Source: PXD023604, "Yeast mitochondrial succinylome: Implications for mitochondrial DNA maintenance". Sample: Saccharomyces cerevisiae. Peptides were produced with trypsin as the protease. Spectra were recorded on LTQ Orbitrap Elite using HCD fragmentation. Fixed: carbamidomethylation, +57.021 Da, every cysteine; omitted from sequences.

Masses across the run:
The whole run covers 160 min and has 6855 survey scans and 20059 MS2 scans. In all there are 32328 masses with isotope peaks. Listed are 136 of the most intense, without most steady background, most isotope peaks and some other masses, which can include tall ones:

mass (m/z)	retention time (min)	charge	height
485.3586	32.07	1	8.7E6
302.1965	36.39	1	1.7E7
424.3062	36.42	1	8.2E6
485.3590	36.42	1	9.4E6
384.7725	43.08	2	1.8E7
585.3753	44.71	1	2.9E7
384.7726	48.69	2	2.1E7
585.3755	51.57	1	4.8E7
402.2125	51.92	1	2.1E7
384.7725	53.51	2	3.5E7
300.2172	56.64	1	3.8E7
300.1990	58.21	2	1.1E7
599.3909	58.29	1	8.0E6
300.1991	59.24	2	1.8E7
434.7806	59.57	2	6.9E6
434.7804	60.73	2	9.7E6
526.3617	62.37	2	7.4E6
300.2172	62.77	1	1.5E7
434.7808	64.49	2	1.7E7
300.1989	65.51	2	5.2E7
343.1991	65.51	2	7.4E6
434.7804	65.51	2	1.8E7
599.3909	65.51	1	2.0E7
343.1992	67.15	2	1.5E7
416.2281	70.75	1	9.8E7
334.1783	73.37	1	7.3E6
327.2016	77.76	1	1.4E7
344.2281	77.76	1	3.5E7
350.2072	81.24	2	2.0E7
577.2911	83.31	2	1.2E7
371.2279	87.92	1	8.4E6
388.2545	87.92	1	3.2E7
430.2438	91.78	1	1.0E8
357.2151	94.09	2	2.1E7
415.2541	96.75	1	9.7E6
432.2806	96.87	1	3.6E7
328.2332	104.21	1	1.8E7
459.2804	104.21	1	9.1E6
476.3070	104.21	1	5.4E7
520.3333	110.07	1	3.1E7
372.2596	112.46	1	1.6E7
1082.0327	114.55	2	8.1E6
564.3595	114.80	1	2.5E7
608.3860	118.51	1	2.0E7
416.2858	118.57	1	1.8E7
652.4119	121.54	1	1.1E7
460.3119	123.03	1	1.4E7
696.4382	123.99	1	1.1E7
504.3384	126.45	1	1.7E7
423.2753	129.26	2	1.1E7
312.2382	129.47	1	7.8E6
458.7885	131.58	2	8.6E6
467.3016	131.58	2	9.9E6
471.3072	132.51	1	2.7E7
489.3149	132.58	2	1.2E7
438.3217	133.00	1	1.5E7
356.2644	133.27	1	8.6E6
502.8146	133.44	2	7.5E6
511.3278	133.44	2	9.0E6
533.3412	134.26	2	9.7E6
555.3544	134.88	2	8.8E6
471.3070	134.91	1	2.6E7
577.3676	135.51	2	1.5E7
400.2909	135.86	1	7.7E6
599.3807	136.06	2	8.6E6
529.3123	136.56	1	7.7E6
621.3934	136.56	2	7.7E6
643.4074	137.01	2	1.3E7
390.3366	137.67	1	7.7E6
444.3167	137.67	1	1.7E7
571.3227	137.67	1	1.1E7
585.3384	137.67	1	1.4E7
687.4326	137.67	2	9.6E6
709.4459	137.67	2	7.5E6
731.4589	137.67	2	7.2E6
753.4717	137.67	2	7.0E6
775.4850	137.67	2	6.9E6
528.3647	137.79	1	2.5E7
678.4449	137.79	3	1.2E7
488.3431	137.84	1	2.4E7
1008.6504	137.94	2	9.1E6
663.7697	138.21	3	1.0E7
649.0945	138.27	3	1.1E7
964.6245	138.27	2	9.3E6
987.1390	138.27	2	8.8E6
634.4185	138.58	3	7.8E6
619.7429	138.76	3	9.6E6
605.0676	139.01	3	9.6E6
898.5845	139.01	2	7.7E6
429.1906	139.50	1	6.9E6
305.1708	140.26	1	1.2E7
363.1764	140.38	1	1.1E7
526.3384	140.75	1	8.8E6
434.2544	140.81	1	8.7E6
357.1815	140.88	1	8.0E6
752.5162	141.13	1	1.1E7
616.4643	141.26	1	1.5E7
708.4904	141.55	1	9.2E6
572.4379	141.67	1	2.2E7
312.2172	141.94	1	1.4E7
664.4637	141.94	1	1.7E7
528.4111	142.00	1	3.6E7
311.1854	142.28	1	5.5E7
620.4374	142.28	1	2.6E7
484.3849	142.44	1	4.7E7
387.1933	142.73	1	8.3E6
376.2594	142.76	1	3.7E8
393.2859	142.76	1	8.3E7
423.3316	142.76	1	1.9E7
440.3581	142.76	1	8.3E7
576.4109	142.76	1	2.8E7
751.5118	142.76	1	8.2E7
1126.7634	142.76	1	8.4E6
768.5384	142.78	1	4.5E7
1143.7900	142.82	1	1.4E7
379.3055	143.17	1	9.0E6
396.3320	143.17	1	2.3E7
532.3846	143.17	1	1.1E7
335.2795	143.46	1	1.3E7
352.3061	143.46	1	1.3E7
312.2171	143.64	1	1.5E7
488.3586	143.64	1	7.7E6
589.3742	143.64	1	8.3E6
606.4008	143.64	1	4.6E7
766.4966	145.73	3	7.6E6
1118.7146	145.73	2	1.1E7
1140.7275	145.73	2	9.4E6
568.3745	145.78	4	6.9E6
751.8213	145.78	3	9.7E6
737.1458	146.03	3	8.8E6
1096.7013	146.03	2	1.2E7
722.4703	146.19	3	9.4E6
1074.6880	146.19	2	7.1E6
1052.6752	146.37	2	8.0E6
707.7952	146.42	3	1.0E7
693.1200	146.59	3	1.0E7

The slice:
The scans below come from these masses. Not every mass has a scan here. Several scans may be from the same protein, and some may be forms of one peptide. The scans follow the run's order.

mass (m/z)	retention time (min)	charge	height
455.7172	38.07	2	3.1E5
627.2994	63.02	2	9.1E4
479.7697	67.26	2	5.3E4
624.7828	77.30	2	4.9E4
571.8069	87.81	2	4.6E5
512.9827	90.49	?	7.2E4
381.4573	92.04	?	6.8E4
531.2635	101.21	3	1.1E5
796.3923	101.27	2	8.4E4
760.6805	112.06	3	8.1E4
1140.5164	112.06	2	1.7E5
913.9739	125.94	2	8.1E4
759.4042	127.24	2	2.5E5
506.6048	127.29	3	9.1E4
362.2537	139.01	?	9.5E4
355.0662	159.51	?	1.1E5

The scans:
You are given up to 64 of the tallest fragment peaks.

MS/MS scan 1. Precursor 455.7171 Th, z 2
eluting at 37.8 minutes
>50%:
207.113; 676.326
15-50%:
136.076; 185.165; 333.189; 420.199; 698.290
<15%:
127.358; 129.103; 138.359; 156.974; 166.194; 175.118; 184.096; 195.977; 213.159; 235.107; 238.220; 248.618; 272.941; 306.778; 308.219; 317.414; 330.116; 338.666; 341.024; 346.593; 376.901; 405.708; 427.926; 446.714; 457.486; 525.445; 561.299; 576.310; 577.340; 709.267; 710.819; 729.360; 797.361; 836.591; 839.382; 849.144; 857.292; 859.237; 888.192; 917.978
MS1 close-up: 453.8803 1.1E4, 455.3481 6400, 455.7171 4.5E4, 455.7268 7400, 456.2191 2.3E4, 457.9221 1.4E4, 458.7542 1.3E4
Assignments: y1 (175.118), y3 (333.189), y4 (561.299), y5 (676.326), y5^2+ (338.666), y6 (839.382), y6^2+ (420.199), b2 (235.107), a2 (207.113), precursor-18^2+ (446.714), imm Y (136.076)
Peptide call: AYDK[+100.0160]SAR
Reliability: 98%
Source protein: Pyruvate dehydrogenase E1 component subunit alpha, mitochondrial (PDA1, P16387)

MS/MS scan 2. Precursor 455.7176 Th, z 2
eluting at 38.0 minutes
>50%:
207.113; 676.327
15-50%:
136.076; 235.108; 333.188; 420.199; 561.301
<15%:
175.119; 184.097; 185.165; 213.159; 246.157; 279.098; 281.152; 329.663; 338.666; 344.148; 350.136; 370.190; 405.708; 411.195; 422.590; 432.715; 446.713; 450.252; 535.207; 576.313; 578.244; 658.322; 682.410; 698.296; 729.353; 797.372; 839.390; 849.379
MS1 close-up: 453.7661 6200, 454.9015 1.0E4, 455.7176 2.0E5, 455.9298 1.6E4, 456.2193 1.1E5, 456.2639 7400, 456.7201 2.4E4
The same precursor as scan 1 and at about the same time. Shared peaks include that scan's b2, y1, y3, y4, y5, y5^2+, y6 and y6^2+.
Assignments: y1 (175.119), y2 (246.157), y3 (333.188), y4 (561.301), y4^2+ (281.152), y5 (676.327), y5^2+ (338.666), y6 (839.390), y6^2+ (420.199), b2 (235.108), b3 (350.136), b4 (578.244), y5-18 (658.322), y5-18^2+ (329.663), y6-18^2+ (411.195), a2 (207.113), precursor-18^2+ (446.713), internal-YD (279.098), internal-DK[+100.0160] (344.148), imm Y (136.076)
Peptide call: AYDK[+100.0160]SAR
Reliability: 99%
Source protein: Pyruvate dehydrogenase E1 component subunit alpha, mitochondrial (PDA1, P16387)

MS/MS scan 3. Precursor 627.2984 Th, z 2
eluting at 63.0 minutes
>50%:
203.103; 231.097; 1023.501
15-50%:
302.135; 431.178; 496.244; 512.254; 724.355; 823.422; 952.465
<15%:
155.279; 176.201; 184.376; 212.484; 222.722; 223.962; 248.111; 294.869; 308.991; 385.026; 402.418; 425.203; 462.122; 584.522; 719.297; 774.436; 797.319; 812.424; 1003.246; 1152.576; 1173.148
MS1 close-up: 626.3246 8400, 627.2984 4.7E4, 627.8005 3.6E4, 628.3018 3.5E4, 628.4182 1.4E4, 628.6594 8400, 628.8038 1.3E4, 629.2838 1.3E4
Assignments: y3 (425.203), y4 (496.244), y5 (724.355), y6 (823.422), y7 (952.465), y8 (1023.501), y8^2+ (512.254), b2 (231.097), b3 (302.135), b4 (431.178), a2 (203.103)
Peptide call: TEAEVK[+100.0160]AYDK
Reliability: 90%
Source protein: Pyruvate dehydrogenase E1 component subunit alpha, mitochondrial (PDA1, P16387)

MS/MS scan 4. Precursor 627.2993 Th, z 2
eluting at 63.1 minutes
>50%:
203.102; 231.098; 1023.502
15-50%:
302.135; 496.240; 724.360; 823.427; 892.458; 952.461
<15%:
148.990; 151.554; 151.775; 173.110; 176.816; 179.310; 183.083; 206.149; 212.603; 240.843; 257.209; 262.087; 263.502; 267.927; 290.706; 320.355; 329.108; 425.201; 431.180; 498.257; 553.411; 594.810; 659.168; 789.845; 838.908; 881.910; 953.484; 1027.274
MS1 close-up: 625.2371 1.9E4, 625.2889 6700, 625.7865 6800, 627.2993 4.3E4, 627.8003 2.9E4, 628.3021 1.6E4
Same precursor as scan 3 and at about the same time. Shared peaks include scan 3's b3, b4, y3, y4, y5, y6, y7 and y8.
Assignments: y3 (425.201), y4 (496.240), y5 (724.360), y6 (823.427), y7 (952.461), y8 (1023.502), b2 (231.098), b3 (302.135), b4 (431.180), a2 (203.102)
Peptide call: TEAEVK[+100.0160]AYDK
Reliability: 90%
Source protein: Pyruvate dehydrogenase E1 component subunit alpha, mitochondrial (PDA1, P16387)

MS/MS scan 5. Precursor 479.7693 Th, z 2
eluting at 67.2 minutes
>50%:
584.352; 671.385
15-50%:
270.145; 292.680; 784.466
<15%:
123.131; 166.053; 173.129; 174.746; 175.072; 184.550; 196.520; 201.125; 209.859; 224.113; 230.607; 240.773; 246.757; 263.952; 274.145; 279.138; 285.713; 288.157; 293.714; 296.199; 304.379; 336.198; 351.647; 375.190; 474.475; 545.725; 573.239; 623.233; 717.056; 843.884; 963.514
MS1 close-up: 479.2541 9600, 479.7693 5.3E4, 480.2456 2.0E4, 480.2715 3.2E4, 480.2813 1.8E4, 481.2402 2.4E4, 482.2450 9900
Assignments: y5 (584.352), y5^2+ (292.680), y6 (671.385), y6^2+ (336.198), y7 (784.466), b2 (175.072), b3 (288.157), b4 (375.190), b3-18 (270.145), internal-SL-28 (173.129), internal-SL (201.125)
Peptide call: SSLSPLAQR
Reliability: 90%
Source protein: Large ribosomal subunit protein mL40 (MRPL28, P36527)

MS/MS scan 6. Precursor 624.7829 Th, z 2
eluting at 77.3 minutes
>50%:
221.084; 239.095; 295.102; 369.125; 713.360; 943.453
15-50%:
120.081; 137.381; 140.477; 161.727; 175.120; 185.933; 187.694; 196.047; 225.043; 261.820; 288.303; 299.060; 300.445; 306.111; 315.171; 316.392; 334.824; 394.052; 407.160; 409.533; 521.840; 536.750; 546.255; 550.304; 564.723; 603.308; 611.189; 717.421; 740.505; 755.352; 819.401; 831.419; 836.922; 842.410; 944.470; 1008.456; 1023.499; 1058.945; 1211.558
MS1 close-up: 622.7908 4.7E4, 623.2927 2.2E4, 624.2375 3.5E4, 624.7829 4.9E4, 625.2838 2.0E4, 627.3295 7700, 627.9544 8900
Assignments: y1 (175.120), y3 (550.304), y4 (713.360), y5 (842.410), y6 (943.453), b3 (306.111), b4 (407.160), y7-18^2+ (536.750), imm F (120.081)
Peptide call: SAM[+15.9949]TEYFK[+100.0160]R
Reliability: 90%
Source protein: Pyruvate dehydrogenase E1 component subunit alpha, mitochondrial (PDA1, P16387)

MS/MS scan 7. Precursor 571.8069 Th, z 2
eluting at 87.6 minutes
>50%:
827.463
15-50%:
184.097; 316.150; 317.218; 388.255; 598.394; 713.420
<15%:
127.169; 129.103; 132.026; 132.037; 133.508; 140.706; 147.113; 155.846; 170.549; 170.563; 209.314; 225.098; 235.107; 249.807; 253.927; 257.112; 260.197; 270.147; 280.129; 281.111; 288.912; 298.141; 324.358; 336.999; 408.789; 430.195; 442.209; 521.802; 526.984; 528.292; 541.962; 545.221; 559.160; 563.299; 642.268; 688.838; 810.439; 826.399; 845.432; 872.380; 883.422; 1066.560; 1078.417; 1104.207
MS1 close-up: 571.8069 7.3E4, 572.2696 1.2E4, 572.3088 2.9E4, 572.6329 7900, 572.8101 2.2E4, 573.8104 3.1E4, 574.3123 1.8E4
Assignments: y1 (147.113), y2 (260.197), y3 (317.218), y4 (388.255), y6 (598.394), y7 (713.420), y8 (827.463), y9^2+ (528.292), b2 (316.150), b3 (430.195), b4 (545.221), b5 (642.268), b7 (826.399), b8 (883.422), b8^2+ (442.209), y1-18 (129.103), y8-17 (810.439), b2-18 (298.141), precursor-17^2+ (563.299)
Peptide call: SK[+100.0160]NDPIAGLK
Reliability: 99%
Source protein: Pyruvate dehydrogenase E1 component subunit alpha, mitochondrial (PDA1, P16387)

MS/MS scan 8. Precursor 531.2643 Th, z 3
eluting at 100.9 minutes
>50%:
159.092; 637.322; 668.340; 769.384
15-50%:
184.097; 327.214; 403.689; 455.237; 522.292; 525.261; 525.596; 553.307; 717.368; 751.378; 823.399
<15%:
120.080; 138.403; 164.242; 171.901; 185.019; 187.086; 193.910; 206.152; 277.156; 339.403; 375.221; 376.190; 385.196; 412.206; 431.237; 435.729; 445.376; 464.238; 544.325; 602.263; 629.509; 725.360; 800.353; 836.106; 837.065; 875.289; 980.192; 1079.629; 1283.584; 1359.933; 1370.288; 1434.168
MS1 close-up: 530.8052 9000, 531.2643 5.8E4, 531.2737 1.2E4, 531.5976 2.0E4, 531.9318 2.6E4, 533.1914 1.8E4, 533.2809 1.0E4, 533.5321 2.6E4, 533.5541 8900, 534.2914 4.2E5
Assignments: y2 (375.221), y3 (522.292), y4 (637.322), y5 (823.399), y5^2+ (412.206), b3 (327.214), b5 (553.307), b5^2+ (277.156), b6 (668.340), b7 (769.384), b7^2+ (385.196), y5-17^2+ (403.689), b7-18 (751.378), b7-18^2+ (376.190), precursor-18^3+ (525.261), precursor-17^3+ (525.596), imm F (120.080), imm W (159.092)
Peptide call: GRIPEDTWDFKK[+100.0160]
Reliability: 95%
Close rivals: GRIPEDTWDFK[+100.0160]K, 5%
Positional isomers that this scan does not fully resolve.
Source protein: Pyruvate dehydrogenase E1 component subunit alpha, mitochondrial (PDA1, P16387)

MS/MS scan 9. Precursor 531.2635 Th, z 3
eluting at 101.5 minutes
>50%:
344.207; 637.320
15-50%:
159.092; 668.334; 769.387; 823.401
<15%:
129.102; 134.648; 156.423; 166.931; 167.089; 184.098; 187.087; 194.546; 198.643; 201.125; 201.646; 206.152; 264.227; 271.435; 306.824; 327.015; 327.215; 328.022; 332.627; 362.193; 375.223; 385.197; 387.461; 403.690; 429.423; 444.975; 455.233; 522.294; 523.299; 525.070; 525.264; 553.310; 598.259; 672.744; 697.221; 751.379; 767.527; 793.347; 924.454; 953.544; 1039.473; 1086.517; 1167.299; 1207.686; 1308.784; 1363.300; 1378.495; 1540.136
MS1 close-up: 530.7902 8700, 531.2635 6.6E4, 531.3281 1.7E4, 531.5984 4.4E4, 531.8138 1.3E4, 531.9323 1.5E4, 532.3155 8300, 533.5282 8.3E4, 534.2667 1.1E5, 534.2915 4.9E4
Same precursor as scan 8. A modification may sit on another residue here, which would move the fragments between the two sites. Recurring here: scan 8's b5, b6, b7, b7^2+, y2, y3, y4 and y5.
Assignments: y2 (375.223), y3 (522.294), y4 (637.320), y5 (823.401), y6 (924.454), y7 (1039.473), b3 (327.215), b5 (553.310), b6 (668.334), b7 (769.387), b7^2+ (385.197), y1-18 (129.102), y5-17^2+ (403.690), b7-18 (751.379), precursor-18^3+ (525.264), imm W (159.092)
Peptide call: GRIPEDTWDFK[+100.0160]K
Reliability: 90%
Close rivals: GRIPEDTWDFKK[+100.0160], 10%
Positional isomers that this scan does not fully resolve.
Source protein: Pyruvate dehydrogenase E1 component subunit alpha, mitochondrial (PDA1, P16387)

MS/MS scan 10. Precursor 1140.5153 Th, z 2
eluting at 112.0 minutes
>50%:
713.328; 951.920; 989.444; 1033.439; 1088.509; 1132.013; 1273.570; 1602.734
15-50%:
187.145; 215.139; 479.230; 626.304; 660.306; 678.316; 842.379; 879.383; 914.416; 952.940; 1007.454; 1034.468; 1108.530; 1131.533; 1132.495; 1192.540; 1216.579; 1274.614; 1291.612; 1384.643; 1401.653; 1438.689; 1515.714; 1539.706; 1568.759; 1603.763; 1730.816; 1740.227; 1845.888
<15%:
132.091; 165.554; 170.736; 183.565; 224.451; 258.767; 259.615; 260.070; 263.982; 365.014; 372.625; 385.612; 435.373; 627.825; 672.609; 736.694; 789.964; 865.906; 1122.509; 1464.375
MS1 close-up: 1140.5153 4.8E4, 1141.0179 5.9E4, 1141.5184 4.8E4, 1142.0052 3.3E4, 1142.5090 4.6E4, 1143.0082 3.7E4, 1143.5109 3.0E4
Assignments: y4 (479.230), y5 (626.304), y6 (713.328), y7 (842.379), y8 (989.444), y9 (1088.509), y10 (1216.579), y11 (1273.570), y12 (1401.653), y13 (1515.714), y14 (1602.734), y16 (1730.816), y16^2+ (865.906), y18^2+ (951.920), y19^2+ (1033.439), b2 (215.139), b7 (678.316), b9 (879.383), b10 (1007.454), b12 (1192.540), b13 (1291.612), b14 (1438.689), y12-17 (1384.643), y17-18^2+ (914.416), b7-18 (660.306), a2 (187.145), precursor-64^2+ (1108.530), precursor-18^2+ (1131.533), precursor-17^2+ (1132.013)
Peptide call: TLYGDGASNQGQVFESFNM[+15.9949]AK
Reliability: 99%
Source protein: Pyruvate dehydrogenase E1 component subunit alpha, mitochondrial (PDA1, P16387)

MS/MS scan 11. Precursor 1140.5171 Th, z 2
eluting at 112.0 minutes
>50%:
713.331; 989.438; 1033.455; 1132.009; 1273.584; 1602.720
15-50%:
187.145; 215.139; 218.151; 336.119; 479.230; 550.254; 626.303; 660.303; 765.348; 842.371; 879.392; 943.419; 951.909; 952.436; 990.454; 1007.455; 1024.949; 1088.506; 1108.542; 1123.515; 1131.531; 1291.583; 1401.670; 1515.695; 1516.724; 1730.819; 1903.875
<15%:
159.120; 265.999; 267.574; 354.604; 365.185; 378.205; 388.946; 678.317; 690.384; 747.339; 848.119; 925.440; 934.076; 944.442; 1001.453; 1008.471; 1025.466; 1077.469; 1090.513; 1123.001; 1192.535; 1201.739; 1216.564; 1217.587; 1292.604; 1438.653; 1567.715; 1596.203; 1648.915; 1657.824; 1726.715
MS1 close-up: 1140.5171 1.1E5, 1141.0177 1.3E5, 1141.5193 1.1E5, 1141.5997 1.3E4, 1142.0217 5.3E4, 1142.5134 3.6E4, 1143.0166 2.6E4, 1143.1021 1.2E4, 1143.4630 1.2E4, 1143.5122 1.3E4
Same precursor as scan 10 and at about the same time. Shared peaks include scan 10's y9, y10, y11, y12, y13, y14, y18^2+ and y19^2+.
Assignments: y2 (218.151), y3 (365.185), y4 (479.230), y5 (626.303), y6 (713.331), y7 (842.371), y8 (989.438), y9 (1088.506), y10 (1216.564), y11 (1273.584), y12 (1401.670), y13 (1515.695), y14 (1602.720), y18^2+ (951.909), y19^2+ (1033.455), b2 (215.139), b3 (378.205), b5 (550.254), b7 (678.317), b8 (765.348), b9 (879.392), b10 (1007.455), b12 (1192.535), b13 (1291.583), b14 (1438.653), b15 (1567.715), y8-64 (925.440), y18-17^2+ (943.419), y19-64^2+ (1001.453), y19-17^2+ (1024.949), b7-18 (660.303), b8-18 (747.339), a2 (187.145), precursor-18^2+ (1131.531), precursor-17^2+ (1132.009), internal-YGD (336.119)
Peptide call: TLYGDGASNQGQVFESFNM[+15.9949]AK
Reliability: 99%
Source protein: Pyruvate dehydrogenase E1 component subunit alpha, mitochondrial (PDA1, P16387)

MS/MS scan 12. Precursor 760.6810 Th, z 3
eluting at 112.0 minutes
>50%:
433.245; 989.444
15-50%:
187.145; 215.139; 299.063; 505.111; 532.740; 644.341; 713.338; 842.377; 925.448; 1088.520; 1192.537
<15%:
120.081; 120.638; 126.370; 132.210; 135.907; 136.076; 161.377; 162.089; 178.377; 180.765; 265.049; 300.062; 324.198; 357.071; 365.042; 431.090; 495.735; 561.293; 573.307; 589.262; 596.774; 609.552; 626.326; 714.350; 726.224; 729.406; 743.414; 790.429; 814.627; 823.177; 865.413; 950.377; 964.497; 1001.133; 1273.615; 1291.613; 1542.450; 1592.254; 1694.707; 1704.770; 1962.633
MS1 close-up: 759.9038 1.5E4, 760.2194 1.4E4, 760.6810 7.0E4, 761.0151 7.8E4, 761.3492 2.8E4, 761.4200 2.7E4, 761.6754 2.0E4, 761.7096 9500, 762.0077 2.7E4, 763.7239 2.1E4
The same neutral mass as scan 11, in a different charge state and at about the same time. Recurring here: scan 11's b2, b12, y6, y7, y8 and y9.
Assignments: y6 (713.338), y7 (842.377), y8 (989.444), y9 (1088.520), y11 (1273.615), b2 (215.139), b12 (1192.537), b13 (1291.613), y8-64 (925.448), b6-18 (589.262), a2 (187.145), imm F (120.081), imm Y (136.076)
Peptide call: TLYGDGASNQGQVFESFNM[+15.9949]AK
Reliability: 90%
Source protein: Pyruvate dehydrogenase E1 component subunit alpha, mitochondrial (PDA1, P16387)

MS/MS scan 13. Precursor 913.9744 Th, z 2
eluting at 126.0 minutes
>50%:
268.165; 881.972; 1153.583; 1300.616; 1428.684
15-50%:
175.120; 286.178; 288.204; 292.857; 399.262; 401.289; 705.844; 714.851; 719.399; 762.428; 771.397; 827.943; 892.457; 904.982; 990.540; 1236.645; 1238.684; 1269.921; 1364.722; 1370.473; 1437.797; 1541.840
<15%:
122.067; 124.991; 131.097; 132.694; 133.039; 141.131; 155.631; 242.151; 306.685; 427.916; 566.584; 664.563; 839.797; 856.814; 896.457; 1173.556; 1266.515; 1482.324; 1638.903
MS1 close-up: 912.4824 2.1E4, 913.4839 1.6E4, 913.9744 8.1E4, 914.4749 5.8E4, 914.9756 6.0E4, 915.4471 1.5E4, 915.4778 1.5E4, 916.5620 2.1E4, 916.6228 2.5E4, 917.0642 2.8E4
Assignments: y1 (175.120), y2 (288.204), y3 (401.289), y6 (762.428), y7 (990.540), y8 (1153.583), y9 (1300.616), y10 (1428.684), y10^2+ (714.851), y11^2+ (771.397), y12^2+ (827.943), b3 (286.178), b4 (399.262), y10-18^2+ (705.844), b3-18 (268.165), precursor-18^2+ (904.982), internal-LQ (242.151)
Peptide call: ATLLQM[+15.9949]YK[+100.0160]DM[+15.9949]VIIR
Reliability: 99%
Source protein: Pyruvate dehydrogenase E1 component subunit alpha, mitochondrial (PDA1, P16387)

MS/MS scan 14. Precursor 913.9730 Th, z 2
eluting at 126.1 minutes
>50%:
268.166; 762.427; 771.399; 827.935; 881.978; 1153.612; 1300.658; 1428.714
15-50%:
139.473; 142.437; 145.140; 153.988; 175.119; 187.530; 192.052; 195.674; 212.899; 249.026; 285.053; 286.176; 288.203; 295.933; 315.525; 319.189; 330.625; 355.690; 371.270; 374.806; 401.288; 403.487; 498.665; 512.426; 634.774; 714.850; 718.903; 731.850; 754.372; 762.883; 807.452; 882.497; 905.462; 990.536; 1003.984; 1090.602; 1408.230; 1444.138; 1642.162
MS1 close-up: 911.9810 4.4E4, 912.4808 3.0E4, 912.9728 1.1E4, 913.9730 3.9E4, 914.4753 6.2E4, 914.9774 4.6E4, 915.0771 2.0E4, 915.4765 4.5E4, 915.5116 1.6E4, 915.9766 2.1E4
Same precursor as scan 13 and at about the same time. Recurring here: scan 13's y2, y3, y6, y7, y10, y10^2+, y11^2+ and y12^2+.
Assignments: y1 (175.119), y2 (288.203), y3 (401.288), y6 (762.427), y7 (990.536), y8 (1153.612), y9 (1300.658), y10 (1428.714), y10^2+ (714.850), y11^2+ (771.399), y12^2+ (827.935), b3 (286.176), y11-17^2+ (762.883), b3-18 (268.166), precursor-64^2+ (881.978), precursor-17^2+ (905.462)
Peptide call: ATLLQM[+15.9949]YK[+100.0160]DM[+15.9949]VIIR
Reliability: 99%
Source protein: Pyruvate dehydrogenase E1 component subunit alpha, mitochondrial (PDA1, P16387)

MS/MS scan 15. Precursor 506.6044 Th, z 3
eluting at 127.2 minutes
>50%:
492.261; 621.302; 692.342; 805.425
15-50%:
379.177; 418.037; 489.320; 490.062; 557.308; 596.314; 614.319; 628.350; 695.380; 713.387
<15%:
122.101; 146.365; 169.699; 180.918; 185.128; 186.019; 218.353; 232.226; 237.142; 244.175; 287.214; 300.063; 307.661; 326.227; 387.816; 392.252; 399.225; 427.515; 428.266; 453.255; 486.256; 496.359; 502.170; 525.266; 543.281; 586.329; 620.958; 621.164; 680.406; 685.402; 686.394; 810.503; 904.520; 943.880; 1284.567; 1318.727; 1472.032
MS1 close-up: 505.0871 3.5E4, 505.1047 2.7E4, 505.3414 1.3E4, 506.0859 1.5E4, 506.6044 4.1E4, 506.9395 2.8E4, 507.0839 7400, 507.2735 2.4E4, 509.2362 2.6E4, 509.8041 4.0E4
Assignments: y3 (379.177), y4 (492.261), y5 (621.302), y6 (692.342), y7 (805.425), y12^2+ (695.380), b5 (543.281), b6 (614.319), b6^2+ (307.661), b7 (713.387), y4-64 (428.266), y5-64 (557.308), b5-18 (525.266), b6-18 (596.314), internal-LA (185.128), internal-VK[+100.0160]A (399.225), internal-ASVK[+100.0160] (486.256)
Peptide call: GASVK[+100.0160]AVLAELM[+15.9949]GR
Reliability: 99%
Source protein: Pyruvate dehydrogenase E1 component subunit alpha, mitochondrial (PDA1, P16387)

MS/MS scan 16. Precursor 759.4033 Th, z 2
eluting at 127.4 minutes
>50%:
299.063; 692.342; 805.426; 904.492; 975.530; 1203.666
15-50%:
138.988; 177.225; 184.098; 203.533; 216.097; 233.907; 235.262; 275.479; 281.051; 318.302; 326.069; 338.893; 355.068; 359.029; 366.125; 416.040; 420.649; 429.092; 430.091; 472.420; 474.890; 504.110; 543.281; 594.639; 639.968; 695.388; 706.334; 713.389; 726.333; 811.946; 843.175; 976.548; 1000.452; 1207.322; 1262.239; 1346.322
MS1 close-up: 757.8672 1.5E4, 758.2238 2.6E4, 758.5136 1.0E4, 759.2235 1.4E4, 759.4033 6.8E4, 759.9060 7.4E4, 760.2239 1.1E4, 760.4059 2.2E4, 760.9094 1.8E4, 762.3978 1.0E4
Same neutral mass as scan 15, at another charge and at about the same time. Shared peaks include scan 15's b5, b7, y6 and y7.
Assignments: y6 (692.342), y7 (805.426), y8 (904.492), y9 (975.530), b3 (216.097), b5 (543.281), b7 (713.389)
Peptide call: GASVK[+100.0160]AVLAELM[+15.9949]GR
Reliability: 90%
Source protein: Pyruvate dehydrogenase E1 component subunit alpha, mitochondrial (PDA1, P16387)

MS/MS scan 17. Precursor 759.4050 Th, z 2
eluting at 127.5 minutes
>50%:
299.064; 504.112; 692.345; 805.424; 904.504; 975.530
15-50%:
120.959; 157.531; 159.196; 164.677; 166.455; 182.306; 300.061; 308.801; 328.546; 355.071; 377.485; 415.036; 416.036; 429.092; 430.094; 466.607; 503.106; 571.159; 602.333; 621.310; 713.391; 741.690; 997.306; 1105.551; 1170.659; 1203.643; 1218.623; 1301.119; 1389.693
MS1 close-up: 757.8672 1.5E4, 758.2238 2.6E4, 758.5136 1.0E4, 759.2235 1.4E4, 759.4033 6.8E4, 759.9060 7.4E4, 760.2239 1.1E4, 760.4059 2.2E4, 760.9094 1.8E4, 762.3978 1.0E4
The same precursor as scan 16 and at about the same time. The peaks in common include scan 16's b7, y6, y7, y8 and y9.
Assignments: y5 (621.310), y6 (692.345), y7 (805.424), y8 (904.504), y9 (975.530), y10 (1203.643), y10^2+ (602.333), b7 (713.391)
Peptide call: GASVK[+100.0160]AVLAELM[+15.9949]GR
Reliability: 90%
Source protein: Pyruvate dehydrogenase E1 component subunit alpha, mitochondrial (PDA1, P16387)

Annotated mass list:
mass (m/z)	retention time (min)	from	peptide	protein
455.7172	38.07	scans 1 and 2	AYDK[+100.0160]SAR	PDA1
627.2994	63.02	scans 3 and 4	TEAEVK[+100.0160]AYDK	PDA1
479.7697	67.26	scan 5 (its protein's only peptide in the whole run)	SSLSPLAQR	MRPL28 (rests on one peptide)
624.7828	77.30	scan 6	SAM[+15.9949]TEYFK[+100.0160]R	PDA1
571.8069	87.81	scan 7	SK[+100.0160]NDPIAGLK	PDA1
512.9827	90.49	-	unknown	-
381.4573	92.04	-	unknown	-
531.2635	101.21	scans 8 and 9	GRIPEDTWDFKK[+100.0160] (site uncertain)	PDA1
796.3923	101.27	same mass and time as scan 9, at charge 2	GRIPEDTWDFK[+100.0160]K (site uncertain)	PDA1
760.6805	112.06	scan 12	TLYGDGASNQGQVFESFNM[+15.9949]AK	PDA1
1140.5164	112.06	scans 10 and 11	TLYGDGASNQGQVFESFNM[+15.9949]AK	PDA1
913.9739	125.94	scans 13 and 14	ATLLQM[+15.9949]YK[+100.0160]DM[+15.9949]VIIR	PDA1
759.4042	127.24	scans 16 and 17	GASVK[+100.0160]AVLAELM[+15.9949]GR	PDA1
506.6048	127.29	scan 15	GASVK[+100.0160]AVLAELM[+15.9949]GR	PDA1
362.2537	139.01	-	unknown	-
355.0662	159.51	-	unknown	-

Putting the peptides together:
- Scans 1, 2, 3, 4, 6, 7, 8, 9, 10, 11, 12, 13, 14, 15, 16 and 17: 8 peptides of Pyruvate dehydrogenase E1 component subunit alpha, mitochondrial (PDA1, P16387). These scans cover residues 79-92, 148-161, 212-232, 257-265, 332-341, 351-363 and 402-413 of its 420 residues.